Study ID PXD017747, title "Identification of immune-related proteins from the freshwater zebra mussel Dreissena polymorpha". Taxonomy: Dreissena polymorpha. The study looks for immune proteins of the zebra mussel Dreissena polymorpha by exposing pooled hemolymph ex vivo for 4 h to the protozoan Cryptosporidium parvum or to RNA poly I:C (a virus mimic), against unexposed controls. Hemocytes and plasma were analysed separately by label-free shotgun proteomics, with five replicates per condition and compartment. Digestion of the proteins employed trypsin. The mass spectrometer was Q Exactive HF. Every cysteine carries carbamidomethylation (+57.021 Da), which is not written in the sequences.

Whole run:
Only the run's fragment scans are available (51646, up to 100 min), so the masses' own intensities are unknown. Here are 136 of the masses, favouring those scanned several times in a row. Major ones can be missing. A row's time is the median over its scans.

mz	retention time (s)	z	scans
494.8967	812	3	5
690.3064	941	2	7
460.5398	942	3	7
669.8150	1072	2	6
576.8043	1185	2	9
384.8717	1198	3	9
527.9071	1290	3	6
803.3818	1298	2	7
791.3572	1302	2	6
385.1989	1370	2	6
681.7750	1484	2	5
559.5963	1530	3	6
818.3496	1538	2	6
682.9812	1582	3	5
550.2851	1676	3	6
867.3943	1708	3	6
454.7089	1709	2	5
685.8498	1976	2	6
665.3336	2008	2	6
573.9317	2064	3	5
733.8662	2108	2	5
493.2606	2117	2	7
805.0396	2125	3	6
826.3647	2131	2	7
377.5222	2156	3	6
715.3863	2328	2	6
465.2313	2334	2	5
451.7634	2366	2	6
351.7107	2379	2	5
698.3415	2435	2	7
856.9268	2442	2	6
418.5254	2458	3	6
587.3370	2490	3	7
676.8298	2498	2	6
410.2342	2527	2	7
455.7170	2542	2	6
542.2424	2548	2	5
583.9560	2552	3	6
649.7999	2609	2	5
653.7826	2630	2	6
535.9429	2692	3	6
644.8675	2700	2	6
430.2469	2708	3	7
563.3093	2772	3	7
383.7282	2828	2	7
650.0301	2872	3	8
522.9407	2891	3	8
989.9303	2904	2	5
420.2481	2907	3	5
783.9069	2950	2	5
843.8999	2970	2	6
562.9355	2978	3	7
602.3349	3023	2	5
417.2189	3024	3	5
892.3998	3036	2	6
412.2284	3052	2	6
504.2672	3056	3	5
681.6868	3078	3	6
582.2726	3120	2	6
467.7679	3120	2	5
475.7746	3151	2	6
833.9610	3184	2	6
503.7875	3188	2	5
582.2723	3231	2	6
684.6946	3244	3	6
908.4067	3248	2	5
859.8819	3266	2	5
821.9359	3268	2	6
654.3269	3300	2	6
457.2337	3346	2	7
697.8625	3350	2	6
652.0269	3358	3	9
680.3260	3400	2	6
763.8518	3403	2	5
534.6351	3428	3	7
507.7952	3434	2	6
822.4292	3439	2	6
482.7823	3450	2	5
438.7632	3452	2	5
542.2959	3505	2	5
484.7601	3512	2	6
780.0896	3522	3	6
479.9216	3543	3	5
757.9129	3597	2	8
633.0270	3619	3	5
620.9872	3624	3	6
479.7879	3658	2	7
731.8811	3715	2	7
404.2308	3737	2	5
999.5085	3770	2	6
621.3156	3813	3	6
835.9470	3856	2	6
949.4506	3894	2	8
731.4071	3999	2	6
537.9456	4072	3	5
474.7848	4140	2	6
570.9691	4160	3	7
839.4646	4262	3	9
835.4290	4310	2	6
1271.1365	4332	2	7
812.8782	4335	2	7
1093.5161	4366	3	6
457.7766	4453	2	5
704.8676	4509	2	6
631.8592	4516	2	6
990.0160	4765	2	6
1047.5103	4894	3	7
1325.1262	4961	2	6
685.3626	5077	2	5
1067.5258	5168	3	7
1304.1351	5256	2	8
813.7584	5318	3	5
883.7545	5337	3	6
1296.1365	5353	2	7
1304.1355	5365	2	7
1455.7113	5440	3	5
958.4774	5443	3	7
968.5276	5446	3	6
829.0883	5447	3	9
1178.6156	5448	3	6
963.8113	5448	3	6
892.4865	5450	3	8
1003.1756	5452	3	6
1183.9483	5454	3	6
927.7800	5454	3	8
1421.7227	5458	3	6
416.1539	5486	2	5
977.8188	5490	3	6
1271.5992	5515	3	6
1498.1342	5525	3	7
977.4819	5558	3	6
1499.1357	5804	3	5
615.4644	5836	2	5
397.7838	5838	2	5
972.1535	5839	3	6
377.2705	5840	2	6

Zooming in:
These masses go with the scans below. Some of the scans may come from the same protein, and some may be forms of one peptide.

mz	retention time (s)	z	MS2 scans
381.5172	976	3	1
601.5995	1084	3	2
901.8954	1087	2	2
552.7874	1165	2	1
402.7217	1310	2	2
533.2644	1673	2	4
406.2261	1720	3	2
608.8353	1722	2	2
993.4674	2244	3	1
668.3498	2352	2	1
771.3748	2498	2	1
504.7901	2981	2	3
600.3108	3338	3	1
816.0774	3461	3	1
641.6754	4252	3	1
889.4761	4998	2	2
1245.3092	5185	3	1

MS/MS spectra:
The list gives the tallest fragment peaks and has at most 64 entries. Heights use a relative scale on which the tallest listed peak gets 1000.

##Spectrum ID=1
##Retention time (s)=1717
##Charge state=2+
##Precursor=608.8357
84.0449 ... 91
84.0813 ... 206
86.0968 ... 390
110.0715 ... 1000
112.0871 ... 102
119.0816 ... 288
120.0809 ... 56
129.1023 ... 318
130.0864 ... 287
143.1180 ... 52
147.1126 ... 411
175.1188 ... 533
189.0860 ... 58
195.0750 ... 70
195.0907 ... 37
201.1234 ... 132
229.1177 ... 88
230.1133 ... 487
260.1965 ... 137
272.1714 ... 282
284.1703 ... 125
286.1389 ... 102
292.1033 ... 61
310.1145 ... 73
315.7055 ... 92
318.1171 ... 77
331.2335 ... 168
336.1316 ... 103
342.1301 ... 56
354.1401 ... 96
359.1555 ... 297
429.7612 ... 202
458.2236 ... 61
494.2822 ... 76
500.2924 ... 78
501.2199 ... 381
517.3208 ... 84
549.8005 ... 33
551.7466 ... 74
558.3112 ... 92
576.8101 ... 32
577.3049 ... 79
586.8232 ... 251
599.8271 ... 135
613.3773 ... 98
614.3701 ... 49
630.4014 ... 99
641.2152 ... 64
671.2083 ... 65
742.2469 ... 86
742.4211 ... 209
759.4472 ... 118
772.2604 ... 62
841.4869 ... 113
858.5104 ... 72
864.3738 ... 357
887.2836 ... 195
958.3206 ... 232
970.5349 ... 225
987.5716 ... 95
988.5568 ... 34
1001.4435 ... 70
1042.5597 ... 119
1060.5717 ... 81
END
Annotated peaks: 84.0449 imm E-H2O, 86.0968 imm L/I, 112.0871 imm R-NH3, 175.1188 y1, 230.1133 b2, 315.7055 y5^2+, 342.1301 b3-NH3, 359.1555 b3, 429.7612 y7^2+, 458.2236 b4, 494.2822 y8^2+, 500.2924 y4-NH3, 517.3208 y4, 549.8005 y9-NH3^2+, 558.3112 y9^2+, 599.8271 parent-H2O^2+, 613.3773 y5-NH3, 630.4014 y5, 742.4211 y6-NH3, 759.4472 y6, 841.4869 y7-NH3, 858.5104 y7, 970.5349 y8-NH3, 1042.5597 b9
Top hit: TQEVELSVRR
Confidence in the match: 0.50
Lower-ranked matches: TQEVEISVRR, 0.50
The I/L forms fit the peaks equally well.

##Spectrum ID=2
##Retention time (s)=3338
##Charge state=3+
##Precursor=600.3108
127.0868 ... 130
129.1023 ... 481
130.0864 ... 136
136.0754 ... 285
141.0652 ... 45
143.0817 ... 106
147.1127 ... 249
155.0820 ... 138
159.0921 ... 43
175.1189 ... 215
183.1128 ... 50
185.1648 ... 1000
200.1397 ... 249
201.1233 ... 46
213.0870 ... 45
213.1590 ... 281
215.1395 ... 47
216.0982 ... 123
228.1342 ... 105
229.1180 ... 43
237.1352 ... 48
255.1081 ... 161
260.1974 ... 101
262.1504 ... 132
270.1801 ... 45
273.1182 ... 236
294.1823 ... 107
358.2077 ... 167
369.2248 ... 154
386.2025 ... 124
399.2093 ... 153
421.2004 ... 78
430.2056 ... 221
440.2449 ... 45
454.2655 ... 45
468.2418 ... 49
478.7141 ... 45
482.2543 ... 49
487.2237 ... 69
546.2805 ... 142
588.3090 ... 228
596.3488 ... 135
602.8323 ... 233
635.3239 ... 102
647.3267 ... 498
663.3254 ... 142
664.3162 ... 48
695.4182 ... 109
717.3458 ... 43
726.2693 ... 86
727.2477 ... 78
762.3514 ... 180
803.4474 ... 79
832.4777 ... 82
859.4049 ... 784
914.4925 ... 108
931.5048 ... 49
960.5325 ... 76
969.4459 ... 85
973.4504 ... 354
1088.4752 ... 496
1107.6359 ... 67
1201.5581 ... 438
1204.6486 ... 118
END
Annotated peaks: 175.1189 y1, 185.1648 a2, 200.1397 int. NI-CO, 201.1233 int. LD-CO, 213.0870 int. PD, 213.1590 b2, 216.0982 int. TN, 228.1342 int. NI, 229.1180 int. LD, 255.1081 int. GTN-H2O, 262.1504 y2, 270.1801 b3, 273.1182 int. GTN, 386.2025 int. GTNI, 399.2093 y3, 421.2004 y7-H2O^2+, 430.2056 y7^2+, 468.2418 b5-NH3, 478.7141 y8-NH3^2+, 487.2237 y8^2+, 546.2805 y4, 647.3267 y5, 762.3514 y6, 859.4049 y7, 973.4504 y8, 1088.4752 y9, 1201.5581 y10
Top hit: IVGTNILDNPDTFHSR
Confidence in the match: 0.99

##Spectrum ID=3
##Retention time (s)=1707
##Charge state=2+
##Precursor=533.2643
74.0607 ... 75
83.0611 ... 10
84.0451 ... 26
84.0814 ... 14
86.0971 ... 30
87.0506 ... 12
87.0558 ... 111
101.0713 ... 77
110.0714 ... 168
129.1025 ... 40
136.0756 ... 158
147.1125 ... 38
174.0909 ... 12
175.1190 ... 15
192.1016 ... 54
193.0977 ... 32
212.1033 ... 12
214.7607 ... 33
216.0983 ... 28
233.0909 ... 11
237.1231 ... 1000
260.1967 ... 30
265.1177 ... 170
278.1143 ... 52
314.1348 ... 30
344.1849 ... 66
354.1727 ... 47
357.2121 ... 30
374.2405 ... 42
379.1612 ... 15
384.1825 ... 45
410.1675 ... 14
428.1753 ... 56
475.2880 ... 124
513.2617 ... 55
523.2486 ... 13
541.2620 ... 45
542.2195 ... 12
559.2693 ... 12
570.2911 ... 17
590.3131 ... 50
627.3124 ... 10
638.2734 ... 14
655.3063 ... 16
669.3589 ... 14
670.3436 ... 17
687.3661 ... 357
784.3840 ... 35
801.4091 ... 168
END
Annotated peaks: 74.0607 a1, 84.0814 imm K-NH3, 86.0971 imm L/I, 87.0558 imm N, 129.1025 y1-H2O, 136.0756 imm Y, 147.1125 y1, 212.1033 int. NP, 216.0983 int. TN, 237.1231 a2, 260.1967 y2, 265.1177 b2, 278.1143 int. YN, 314.1348 int. PDT, 344.1849 y6^2+, 357.2121 y3-NH3, 374.2405 y3, 379.1612 b3, 428.1753 int. NPDT, 475.2880 y4, 541.2620 int. PDTNL, 590.3131 y5, 669.3589 y6-H2O, 670.3436 y6-NH3, 687.3661 y6, 784.3840 y7-NH3, 801.4091 y7
Top hit: TYNPDTNLK
Confidence in the match: 0.99

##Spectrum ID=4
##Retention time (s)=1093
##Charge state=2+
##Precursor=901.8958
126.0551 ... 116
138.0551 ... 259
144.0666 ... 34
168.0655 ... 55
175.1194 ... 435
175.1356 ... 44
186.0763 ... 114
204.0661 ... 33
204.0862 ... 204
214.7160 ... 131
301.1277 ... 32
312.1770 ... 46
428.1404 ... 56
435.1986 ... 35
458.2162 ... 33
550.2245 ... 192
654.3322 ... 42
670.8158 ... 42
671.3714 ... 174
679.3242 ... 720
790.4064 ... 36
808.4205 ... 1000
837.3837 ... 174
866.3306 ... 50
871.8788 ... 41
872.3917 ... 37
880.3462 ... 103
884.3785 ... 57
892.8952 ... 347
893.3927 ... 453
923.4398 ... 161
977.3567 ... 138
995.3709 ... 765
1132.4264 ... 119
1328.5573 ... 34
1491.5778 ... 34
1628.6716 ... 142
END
Annotated peaks: 175.1194 y1, 301.1277 int. YH, 312.1770 y2, 428.1404 b5-H2O, 435.1986 int. DYR, 458.2162 y3-NH3, 550.2245 int. DYRD, 654.3322 y5-NH3, 670.8158 y10-NH3^2+, 671.3714 y5, 679.3242 y10^2+, 808.4205 y6, 837.3837 y14^2+, 880.3462 b8, 892.8952 parent-H2O^2+, 893.3927 parent-NH3^2+, 923.4398 y7, 977.3567 b9-H2O, 995.3709 b9, 1132.4264 b10, 1328.5573 b12, 1628.6716 b14
Top hit: EGSGDYRDDHPVYHR
Confidence in the match: 0.99

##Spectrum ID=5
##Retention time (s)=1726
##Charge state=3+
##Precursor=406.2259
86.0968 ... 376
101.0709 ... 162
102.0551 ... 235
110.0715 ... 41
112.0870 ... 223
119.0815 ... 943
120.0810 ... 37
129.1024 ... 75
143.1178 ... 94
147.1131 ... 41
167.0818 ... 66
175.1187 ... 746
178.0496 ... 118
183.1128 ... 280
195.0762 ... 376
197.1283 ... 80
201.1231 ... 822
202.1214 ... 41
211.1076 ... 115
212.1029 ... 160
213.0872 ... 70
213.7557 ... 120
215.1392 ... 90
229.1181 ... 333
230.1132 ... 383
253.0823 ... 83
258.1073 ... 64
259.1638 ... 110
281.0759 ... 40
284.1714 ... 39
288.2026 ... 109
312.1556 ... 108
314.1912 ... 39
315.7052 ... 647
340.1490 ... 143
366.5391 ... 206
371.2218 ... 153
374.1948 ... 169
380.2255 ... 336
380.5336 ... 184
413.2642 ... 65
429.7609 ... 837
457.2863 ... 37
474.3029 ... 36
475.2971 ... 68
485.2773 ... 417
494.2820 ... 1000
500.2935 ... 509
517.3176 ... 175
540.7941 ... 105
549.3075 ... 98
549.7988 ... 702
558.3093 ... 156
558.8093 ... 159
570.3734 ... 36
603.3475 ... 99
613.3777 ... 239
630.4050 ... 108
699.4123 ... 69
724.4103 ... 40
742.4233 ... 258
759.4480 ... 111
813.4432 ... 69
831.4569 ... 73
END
Annotated peaks: 86.0968 imm L/I, 101.0709 imm Q, 102.0551 imm E, 112.0870 imm R-NH3, 175.1187 y1, 183.1128 int. LS-H2O, 201.1231 int. LS, 202.1214 a2, 211.1076 int. EV-H2O, 212.1029 b2-H2O, 213.0872 b2-NH3, 229.1181 int. EV, 230.1132 b2, 258.1073 int. QE, 259.1638 y4^2+, 314.1912 y2-NH3, 315.7052 y5^2+, 371.2218 y6-H2O^2+, 380.2255 y6^2+, 413.2642 y3-NH3, 429.7609 y7^2+, 485.2773 y8-H2O^2+, 494.2820 y8^2+, 500.2935 y4-NH3, 517.3176 y4, 549.3075 y9-H2O^2+, 549.7988 y9-NH3^2+, 558.3093 y9^2+, 558.8093 y9^2+ M+1, 613.3777 y5-NH3, 630.4050 y5, 742.4233 y6-NH3, 759.4480 y6
Top hit: TQEVELSVRR
Confidence in the match: 0.50
Lower-ranked matches: TQEVEISVRR, 0.50
The I/L forms fit the peaks equally well.

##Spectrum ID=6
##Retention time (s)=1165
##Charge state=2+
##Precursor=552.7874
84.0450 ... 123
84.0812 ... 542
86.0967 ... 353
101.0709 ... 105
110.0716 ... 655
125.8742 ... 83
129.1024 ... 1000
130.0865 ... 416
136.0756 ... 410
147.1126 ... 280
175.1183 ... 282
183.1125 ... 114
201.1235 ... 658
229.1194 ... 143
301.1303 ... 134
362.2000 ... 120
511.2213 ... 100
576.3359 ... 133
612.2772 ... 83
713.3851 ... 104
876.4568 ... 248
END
Annotated peaks: 84.0450 imm E-H2O, 84.0812 imm K-NH3, 86.0967 imm L/I, 101.0709 imm Q, 110.0716 imm H, 129.1024 y1-H2O, 130.0865 y1-NH3, 136.0756 imm Y, 147.1126 y1, 201.1235 a2, 229.1194 b2, 301.1303 int. YH, 362.2000 y3, 511.2213 b4-H2O, 576.3359 y5, 612.2772 b5-H2O, 713.3851 y6, 876.4568 y7
Top hit: EVYHTLSQK
Confidence in the match: 0.99

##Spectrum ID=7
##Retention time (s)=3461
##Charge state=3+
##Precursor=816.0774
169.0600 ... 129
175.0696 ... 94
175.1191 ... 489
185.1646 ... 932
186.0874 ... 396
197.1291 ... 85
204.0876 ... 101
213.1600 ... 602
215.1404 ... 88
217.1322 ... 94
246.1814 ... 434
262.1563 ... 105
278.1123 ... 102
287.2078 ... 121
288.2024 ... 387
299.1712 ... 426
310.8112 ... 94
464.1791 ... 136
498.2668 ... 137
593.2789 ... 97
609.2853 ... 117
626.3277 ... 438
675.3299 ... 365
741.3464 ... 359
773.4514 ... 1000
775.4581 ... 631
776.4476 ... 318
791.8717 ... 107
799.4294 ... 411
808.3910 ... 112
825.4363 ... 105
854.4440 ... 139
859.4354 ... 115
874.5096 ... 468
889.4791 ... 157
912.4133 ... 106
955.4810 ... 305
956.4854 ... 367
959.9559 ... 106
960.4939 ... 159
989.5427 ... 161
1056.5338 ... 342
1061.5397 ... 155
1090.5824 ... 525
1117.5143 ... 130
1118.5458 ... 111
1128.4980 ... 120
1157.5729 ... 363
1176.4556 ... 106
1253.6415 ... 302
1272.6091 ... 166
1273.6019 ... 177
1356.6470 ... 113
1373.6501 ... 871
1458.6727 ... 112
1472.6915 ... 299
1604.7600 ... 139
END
Annotated peaks: 185.1646 a2, 213.1600 b2, 246.1814 y2, 299.1712 int. LGQ, 498.2668 y4, 626.3277 y5, 741.3464 y6, 825.4363 b9-H2O, 854.4440 y7, 955.4810 y8, 956.4854 b10-H2O, 959.9559 y18-NH3^2+, 1056.5338 y9, 1117.5143 y21^2+, 1157.5729 y10, 1272.6091 y11, 1273.6019 y11 M+1, 1356.6470 y12-NH3, 1373.6501 y12
Top hit: VLGQLSSGTMVTDTTTLDQHDVK
Confidence in the match: 0.99

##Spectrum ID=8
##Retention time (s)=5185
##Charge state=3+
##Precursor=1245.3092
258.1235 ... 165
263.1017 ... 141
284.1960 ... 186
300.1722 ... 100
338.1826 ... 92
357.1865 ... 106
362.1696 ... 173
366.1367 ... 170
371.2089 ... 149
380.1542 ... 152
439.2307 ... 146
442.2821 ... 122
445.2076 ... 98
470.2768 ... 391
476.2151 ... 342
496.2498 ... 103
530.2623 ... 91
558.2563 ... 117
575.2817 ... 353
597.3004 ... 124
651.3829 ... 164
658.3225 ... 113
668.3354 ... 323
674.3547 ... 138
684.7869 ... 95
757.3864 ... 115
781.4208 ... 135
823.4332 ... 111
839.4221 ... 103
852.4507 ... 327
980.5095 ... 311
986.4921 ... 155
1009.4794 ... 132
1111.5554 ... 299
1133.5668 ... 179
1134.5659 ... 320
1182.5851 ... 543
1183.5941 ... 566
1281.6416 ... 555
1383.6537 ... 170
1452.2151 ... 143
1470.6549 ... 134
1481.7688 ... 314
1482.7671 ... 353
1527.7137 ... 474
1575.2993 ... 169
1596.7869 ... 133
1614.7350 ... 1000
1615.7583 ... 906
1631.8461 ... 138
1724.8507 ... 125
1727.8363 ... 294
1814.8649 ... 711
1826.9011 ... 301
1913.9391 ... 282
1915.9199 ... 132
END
Annotated peaks: 284.1960 b3, 371.2089 int. AWL, 442.2821 a4, 470.2768 b4, 496.2498 y4, 597.3004 y5, 668.3354 y6, 781.4208 y7, 852.4507 y8, 980.5095 y9, 1111.5554 y10, 1182.5851 y11, 1183.5941 y11 M+1, 1281.6416 y12, 1481.7688 y14, 1482.7671 y14 M+1, 1596.7869 y15, 1724.8507 y16
Top hit: IVAWLTQQNSAIGVWHTTQDTVVAMQALATYSAR picked at isotope +3
Confidence in the match: 0.80

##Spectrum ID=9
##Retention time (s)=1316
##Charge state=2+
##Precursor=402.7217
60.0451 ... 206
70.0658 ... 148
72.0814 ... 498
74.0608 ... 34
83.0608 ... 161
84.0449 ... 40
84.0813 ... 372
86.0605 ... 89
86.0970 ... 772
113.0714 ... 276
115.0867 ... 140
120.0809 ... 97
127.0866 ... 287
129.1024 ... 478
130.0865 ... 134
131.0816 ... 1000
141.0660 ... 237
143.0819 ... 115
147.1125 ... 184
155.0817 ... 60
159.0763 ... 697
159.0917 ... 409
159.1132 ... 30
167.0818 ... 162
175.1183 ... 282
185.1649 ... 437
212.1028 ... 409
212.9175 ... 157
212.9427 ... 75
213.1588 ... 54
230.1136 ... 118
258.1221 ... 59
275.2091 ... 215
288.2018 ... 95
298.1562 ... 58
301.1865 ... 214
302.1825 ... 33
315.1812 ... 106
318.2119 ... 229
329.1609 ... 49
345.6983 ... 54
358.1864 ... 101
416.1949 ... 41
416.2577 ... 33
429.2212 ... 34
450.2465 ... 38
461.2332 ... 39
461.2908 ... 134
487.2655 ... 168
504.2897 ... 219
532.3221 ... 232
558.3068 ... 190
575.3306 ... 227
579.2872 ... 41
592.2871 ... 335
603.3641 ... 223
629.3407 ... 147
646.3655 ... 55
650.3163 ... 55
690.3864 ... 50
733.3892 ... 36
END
Annotated peaks: 60.0451 imm S, 84.0813 imm K-NH3, 115.0867 int. AA-CO, 129.1024 y1-H2O, 130.0865 y1-NH3, 131.0816 a2, 141.0660 b2-H2O, 143.0819 int. AA, 147.1125 y1, 159.0763 b2, 159.0917 imm W, 212.1028 b3-H2O, 230.1136 b3, 258.1221 int. AW, 301.1865 y2-NH3, 318.2119 y2, 329.1609 int. AAW, 358.1864 int. WK[Carbamyl], 416.1949 int. SAAW, 429.2212 int. AWK[Carbamyl], 487.2655 y3-NH3, 504.2897 y3, 558.3068 y4-NH3, 575.3306 y4, 629.3407 y5-NH3, 646.3655 y5, 733.3892 y6
Top hit: ASAAWK[Carbamyl]K
Confidence in the match: 0.90

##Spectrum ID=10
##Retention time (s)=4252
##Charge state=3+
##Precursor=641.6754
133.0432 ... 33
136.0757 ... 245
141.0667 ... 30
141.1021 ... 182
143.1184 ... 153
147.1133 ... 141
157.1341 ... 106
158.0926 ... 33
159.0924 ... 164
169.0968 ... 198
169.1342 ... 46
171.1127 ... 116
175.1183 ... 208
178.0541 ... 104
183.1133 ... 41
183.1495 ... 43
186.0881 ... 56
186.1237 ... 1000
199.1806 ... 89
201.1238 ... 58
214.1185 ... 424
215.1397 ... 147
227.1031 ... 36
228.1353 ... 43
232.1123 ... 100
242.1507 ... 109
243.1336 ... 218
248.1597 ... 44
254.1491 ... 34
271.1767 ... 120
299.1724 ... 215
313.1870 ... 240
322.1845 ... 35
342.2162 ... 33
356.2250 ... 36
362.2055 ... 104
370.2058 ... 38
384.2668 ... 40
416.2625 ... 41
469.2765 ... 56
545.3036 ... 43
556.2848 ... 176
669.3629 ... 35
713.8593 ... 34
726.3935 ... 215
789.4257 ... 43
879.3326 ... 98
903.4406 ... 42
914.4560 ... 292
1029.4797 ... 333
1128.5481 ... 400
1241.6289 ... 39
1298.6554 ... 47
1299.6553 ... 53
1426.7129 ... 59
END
Annotated peaks: 143.1184 int. VA-CO, 147.1133 y1, 171.1127 int. VA, 186.0881 int. GAG, 186.1237 a2, 214.1185 b2, 228.1353 int. GLG, 242.1507 int. AIG, 248.1597 y2, 299.1724 int. IGAG, 313.1870 b3, 362.2055 y3, 556.2848 y5, 669.3629 y6, 713.8593 y15^2+, 726.3935 y7, 914.4560 y9, 1029.4797 y10, 1128.5481 y11, 1241.6289 y12, 1298.6554 y13, 1299.6553 y13 M+1, 1426.7129 y15
Top hit: NVVAIGAGIVDGMGLGHNTK
Confidence in the match: 0.99

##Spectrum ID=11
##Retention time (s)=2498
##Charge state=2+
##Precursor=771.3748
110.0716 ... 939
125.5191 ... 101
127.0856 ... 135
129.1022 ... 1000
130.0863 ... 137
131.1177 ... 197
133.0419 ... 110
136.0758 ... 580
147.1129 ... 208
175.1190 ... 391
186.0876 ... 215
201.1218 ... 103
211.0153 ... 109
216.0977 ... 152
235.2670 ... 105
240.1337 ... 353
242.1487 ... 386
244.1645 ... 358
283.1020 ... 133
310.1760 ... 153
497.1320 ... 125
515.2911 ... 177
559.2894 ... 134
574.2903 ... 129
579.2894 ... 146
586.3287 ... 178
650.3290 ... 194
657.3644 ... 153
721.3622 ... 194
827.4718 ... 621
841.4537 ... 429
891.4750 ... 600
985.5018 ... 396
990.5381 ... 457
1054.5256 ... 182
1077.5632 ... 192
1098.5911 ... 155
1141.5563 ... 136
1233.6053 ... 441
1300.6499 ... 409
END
Annotated peaks: 136.0758 imm Y, 175.1190 y1, 186.0876 b2, 242.1487 int. GLA, 283.1020 b3-NH3, 515.2911 y5-CH4SO, 579.2894 y5, 586.3287 y6-CH4SO, 650.3290 y6, 657.3644 y7-CH4SO, 721.3622 y7, 827.4718 y9-CH4SO, 891.4750 y9, 990.5381 y10-CH4SO, 1054.5256 y10, 1077.5632 y11-CH4SO, 1141.5563 y11
Top hit: ANNTSYGLAAGVM[Oxidation]TR
Confidence in the match: 0.99

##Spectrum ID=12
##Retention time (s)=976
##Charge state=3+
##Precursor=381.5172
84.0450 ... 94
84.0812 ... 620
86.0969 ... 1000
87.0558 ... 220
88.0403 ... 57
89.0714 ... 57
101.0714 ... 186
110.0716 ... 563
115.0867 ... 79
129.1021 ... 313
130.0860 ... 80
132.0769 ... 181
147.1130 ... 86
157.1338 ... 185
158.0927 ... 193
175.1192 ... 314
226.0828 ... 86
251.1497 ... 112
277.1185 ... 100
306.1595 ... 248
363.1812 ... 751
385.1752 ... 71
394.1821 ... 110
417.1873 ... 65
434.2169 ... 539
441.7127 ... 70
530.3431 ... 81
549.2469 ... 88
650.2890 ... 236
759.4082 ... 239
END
Annotated peaks: 84.0450 imm Q-NH3, 86.0969 imm L/I, 87.0558 a1, 88.0403 imm D, 101.0714 imm Q, 110.0716 imm H, 158.0927 y1-NH3, 175.1192 y1, 226.0828 b2-NH3, 251.1497 int. IH, 306.1595 y2, 363.1812 y3, 385.1752 y7-H2O^2+, 394.1821 y7^2+, 417.1873 y4-NH3, 434.2169 y4, 441.7127 y8-H2O^2+, 549.2469 y5, 650.2890 y6
Top hit: NQIHTDAGMR
Confidence in the match: 0.99

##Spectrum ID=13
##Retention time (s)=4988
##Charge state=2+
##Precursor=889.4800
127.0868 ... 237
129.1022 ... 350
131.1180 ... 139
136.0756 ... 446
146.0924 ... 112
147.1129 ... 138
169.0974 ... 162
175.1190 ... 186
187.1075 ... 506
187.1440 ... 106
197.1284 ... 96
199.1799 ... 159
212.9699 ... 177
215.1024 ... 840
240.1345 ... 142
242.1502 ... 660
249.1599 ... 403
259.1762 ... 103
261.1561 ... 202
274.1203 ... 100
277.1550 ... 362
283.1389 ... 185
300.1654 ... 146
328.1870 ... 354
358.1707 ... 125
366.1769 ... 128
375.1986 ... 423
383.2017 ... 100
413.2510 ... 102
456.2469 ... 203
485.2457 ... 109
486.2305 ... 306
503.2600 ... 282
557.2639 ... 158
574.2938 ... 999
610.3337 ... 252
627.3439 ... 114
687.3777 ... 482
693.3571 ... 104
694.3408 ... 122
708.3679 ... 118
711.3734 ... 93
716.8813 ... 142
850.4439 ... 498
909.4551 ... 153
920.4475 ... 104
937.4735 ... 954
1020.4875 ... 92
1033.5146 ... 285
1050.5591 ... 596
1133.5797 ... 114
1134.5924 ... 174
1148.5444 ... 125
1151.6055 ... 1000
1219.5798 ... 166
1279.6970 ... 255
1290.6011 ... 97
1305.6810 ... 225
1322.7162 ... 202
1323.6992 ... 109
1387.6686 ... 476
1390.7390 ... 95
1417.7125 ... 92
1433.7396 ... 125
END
Annotated peaks: 129.1022 y1-H2O, 136.0756 imm Y, 147.1129 y1, 187.1075 a2, 215.1024 b2, 242.1502 int. IQ, 249.1599 int. YI-CO, 261.1561 y2, 277.1550 int. YI, 300.1654 int. QK[Carbamyl], 328.1870 b3, 358.1707 y3-NH3, 375.1986 y3, 413.2510 int. IQK[Carbamyl], 456.2469 b4, 485.2457 y4-H2O, 486.2305 y4-NH3, 503.2600 y4, 557.2639 y5-NH3, 574.2938 y5, 627.3439 b5, 687.3777 y6, 711.3734 b6-NH3, 716.8813 y12-H2O^2+, 850.4439 y7, 920.4475 y8-NH3, 937.4735 y8, 1050.5591 y9, 1151.6055 y10, 1305.6810 y11-NH3, 1322.7162 y11, 1433.7396 y12-NH3
Top hit: DVIQK[Carbamyl]TLSYIAQNNK
Confidence in the match: 0.90

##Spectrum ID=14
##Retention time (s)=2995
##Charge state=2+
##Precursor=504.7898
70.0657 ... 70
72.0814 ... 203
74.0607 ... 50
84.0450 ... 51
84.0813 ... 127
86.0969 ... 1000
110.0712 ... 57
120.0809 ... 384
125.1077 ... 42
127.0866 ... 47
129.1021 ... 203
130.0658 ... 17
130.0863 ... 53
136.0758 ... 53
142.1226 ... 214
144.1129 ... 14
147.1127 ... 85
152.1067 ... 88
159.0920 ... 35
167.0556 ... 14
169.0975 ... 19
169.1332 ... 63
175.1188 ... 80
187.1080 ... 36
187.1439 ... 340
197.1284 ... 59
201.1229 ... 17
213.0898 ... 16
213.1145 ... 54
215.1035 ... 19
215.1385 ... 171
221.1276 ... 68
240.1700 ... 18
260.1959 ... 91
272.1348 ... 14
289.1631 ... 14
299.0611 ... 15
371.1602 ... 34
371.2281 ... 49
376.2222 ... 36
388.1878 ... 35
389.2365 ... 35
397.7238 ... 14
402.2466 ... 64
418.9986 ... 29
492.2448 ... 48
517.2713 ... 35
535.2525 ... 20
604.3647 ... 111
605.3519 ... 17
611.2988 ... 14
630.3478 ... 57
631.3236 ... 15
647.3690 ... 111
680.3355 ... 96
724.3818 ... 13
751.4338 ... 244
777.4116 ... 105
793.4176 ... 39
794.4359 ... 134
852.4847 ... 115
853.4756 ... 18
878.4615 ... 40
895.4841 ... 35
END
Annotated peaks: 74.0607 imm T, 84.0450 imm E-H2O, 84.0813 imm K-NH3, 86.0969 imm L/I, 120.0809 imm F, 129.1021 y1-H2O, 130.0863 y1-NH3, 147.1127 y1, 187.1439 a2, 197.1284 b2-H2O, 215.1385 b2, 260.1959 y2, 371.2281 y3-H2O, 389.2365 y3, 397.7238 y6^2+, 535.2525 int. FSK[Carbamyl]E, 630.3478 y5-NH3, 647.3690 y5, 777.4116 y6-NH3, 794.4359 y6, 878.4615 y7-NH3, 895.4841 y7
Top hit: LTFSK[Carbamyl]ELK
Confidence in the match: 0.90

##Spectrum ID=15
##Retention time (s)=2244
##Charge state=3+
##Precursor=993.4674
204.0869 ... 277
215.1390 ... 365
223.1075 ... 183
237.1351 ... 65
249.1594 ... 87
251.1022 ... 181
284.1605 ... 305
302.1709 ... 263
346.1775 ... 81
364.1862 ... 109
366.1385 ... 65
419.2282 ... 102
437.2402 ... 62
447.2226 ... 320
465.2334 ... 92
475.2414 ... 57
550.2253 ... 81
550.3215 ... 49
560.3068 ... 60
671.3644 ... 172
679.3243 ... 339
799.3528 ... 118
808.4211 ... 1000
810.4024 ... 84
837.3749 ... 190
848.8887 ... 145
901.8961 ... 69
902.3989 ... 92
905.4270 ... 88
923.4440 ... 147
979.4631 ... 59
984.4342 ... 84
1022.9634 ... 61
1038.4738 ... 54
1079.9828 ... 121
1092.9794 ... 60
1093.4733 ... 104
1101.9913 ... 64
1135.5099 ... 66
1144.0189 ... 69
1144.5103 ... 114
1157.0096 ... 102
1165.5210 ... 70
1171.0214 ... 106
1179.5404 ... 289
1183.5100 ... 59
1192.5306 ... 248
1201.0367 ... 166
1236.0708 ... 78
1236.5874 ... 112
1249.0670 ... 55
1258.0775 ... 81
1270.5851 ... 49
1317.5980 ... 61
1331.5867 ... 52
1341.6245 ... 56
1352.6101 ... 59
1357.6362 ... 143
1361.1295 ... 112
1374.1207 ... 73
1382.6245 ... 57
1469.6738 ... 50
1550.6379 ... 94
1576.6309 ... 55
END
Annotated peaks: no assignments
Top hit: no peptide assigned

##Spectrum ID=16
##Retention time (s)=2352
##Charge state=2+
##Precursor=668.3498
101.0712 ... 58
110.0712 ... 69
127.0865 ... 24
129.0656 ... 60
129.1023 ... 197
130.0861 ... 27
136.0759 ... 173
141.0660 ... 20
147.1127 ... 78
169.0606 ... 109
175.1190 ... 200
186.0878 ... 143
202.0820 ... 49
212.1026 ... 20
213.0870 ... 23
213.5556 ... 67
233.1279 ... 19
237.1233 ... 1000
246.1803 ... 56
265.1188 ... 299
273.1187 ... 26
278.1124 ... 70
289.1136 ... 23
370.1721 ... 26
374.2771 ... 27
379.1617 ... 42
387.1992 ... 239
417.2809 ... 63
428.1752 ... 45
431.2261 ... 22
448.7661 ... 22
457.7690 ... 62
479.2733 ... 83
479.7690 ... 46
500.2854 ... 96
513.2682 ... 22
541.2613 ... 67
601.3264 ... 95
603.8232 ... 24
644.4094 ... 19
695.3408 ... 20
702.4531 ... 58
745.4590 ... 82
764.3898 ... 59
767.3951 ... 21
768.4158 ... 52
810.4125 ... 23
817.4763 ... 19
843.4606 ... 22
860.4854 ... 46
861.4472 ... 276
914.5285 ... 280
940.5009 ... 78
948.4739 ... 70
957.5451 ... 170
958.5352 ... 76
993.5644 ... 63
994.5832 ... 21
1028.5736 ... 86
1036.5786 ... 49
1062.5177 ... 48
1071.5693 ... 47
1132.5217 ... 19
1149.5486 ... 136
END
Against scan 3, the neutral mass is about 270.17 Da heavier. Recurring here: that scan's b2, b3 and y1. Shifted by that mass, divided by the ion's charge: scan 3's y3 to 644.4094 (y5 here), y4 to 745.4590 (y6 here), y5 to 860.4854 (y7 here), y6 to 957.5451 (y8 here), y6^2+ to 479.2733 (y8^2+ here).
Annotated peaks: 129.1023 y1-H2O, 130.0861 y1-NH3, 136.0759 imm Y, 147.1127 y1, 212.1026 int. NP, 213.0870 int. PD, 237.1233 a2, 246.1803 y2, 265.1188 b2, 278.1124 int. YN, 379.1617 b3, 417.2809 y3, 428.1752 int. NPDT, 479.2733 y8^2+, 500.2854 int. TNLK[Carbamyl], 541.2613 int. PDTNL, 644.4094 y5, 745.4590 y6, 843.4606 y7-NH3, 860.4854 y7, 940.5009 y8-NH3, 957.5451 y8, 1071.5693 y9
Top hit: TYNPDTNLK[Carbamyl]VK
Confidence in the match: 0.90

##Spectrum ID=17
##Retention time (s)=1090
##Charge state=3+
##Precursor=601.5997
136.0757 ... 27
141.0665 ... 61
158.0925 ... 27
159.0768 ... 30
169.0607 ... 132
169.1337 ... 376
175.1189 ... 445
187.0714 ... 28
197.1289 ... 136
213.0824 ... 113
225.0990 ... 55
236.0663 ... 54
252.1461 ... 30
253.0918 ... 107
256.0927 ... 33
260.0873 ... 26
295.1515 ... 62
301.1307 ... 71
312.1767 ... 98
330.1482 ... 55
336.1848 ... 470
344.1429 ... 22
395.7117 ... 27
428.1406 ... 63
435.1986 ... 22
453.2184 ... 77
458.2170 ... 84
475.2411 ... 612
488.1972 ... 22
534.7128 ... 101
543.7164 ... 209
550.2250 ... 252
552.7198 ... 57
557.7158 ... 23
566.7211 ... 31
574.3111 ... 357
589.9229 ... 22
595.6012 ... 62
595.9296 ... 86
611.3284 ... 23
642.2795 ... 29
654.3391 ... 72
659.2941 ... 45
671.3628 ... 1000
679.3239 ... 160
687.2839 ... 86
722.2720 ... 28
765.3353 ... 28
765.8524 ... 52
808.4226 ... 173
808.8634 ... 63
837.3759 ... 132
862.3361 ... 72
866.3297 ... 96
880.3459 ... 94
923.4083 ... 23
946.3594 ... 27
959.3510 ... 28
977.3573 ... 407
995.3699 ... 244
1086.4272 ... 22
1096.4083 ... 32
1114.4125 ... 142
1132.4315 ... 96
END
Same neutral mass as scan 4, in a different charge state and at about the same time. Recurring here: that scan's b9, b10, y1, y2, y5, y6, y10^2+ and y14^2+.
Annotated peaks: 136.0757 imm Y, 158.0925 y1-NH3, 159.0768 a2, 169.0607 b2-H2O, 169.1337 int. PV-CO, 175.1189 y1, 187.0714 b2, 197.1289 int. PV, 225.0990 int. DH-CO, 253.0918 int. DH, 256.0927 b3-H2O, 260.0873 int. SGD, 295.1515 y2-NH3, 301.1307 int. YH, 312.1767 y2, 336.1848 y5^2+, 428.1406 b5-H2O, 435.1986 int. DYR, 453.2184 y7-H2O^2+, 458.2170 y3-NH3, 475.2411 y3, 550.2250 int. DYRD, 557.7158 b10-H2O^2+, 566.7211 b10^2+, 574.3111 y4, 595.6012 parent-H2O^3+, 595.9296 parent-NH3^3+, 654.3391 y5-NH3, 671.3628 y5, 679.3239 y10^2+, 808.4226 y6, 808.8634 y13^2+, 837.3759 y14^2+, 862.3361 b8-H2O, 880.3459 b8, 977.3573 b9-H2O, 995.3699 b9, 1114.4125 b10-H2O, 1132.4315 b10
Top hit: EGSGDYRDDHPVYHR
Confidence in the match: 0.99

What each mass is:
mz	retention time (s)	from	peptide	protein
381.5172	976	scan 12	NQIHTDAGMR	Uncharacterized protein (A0A9D4KIT7)
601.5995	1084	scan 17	EGSGDYRDDHPVYHR	Alpha-2-macroglobulin domain-containing protein (A0A9D4DPQ8)
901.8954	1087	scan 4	EGSGDYRDDHPVYHR	Alpha-2-macroglobulin domain-containing protein (A0A9D4DPQ8)
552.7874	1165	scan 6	EVYHTLSQK	Glycerol-3-phosphate dehydrogenase [NAD(+)] (A0A9D3YR99)
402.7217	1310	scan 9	ASAAWK[Carbamyl]K	Alpha-2-macroglobulin domain-containing protein (A0A9D4DPQ8)
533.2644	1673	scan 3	TYNPDTNLK	Alpha-2-macroglobulin domain-containing protein (A0A9D4DPQ8)
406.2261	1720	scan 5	TQEVELSVRR (I or L uncertain)	Alpha-2-macroglobulin domain-containing protein (A0A9D4DPQ8)
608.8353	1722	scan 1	TQEVELSVRR (I or L uncertain)	Alpha-2-macroglobulin domain-containing protein (A0A9D4DPQ8)
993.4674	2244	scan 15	unknown	-
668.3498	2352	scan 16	TYNPDTNLK[Carbamyl]VK	Alpha-2-macroglobulin domain-containing protein (A0A9D4DPQ8)
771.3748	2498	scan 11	ANNTSYGLAAGVM[Oxidation]TR	Omega-crystallin (A0A9D4G6D6)
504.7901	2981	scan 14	LTFSK[Carbamyl]ELK	Uncharacterized protein (A0A9D4H8V6)
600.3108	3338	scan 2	IVGTNILDNPDTFHSR	Glycerol-3-phosphate dehydrogenase [NAD(+)] (A0A9D3YR99)
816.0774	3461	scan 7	VLGQLSSGTMVTDTTTLDQHDVK	Uncharacterized protein (A0A9D4KIT7)
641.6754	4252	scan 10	NVVAIGAGIVDGMGLGHNTK	Glycerol-3-phosphate dehydrogenase [NAD(+)] (A0A9D3YR99)
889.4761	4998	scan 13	DVIQK[Carbamyl]TLSYIAQNNK	Alpha-2-macroglobulin domain-containing protein (A0A9D4DPQ8)
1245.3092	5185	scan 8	IVAWLTQQNSAIGVWHTTQDTVVAMQALATYSAR picked at isotope +3 (uncertain)	Alpha-2-macroglobulin domain-containing protein (A0A9D4DPQ8), if the peptide is right

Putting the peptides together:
- Scans 1, 3, 4, 5, 9, 13, 16 and 17: 6 peptides of Alpha-2-macroglobulin domain-containing protein (DPMN_187017, A0A9D4DPQ8). These scans cover residues 712-741, 773-782, 905-915 and 919-925 of its 946 residues. Scan 8 may belong here too.
- Scans 2, 6 and 10: 3 peptides of Glycerol-3-phosphate dehydrogenase [NAD(+)] (DPMN_078870, A0A9D3YR99). These scans cover residues 21-36, 207-226 and 306-314 of its 350 residues.
- Scans 7 and 12: 2 peptides of Uncharacterized protein (DPMN_113706, A0A9D4KIT7). These scans cover residues 69-78 and 84-106 of its 124 residues.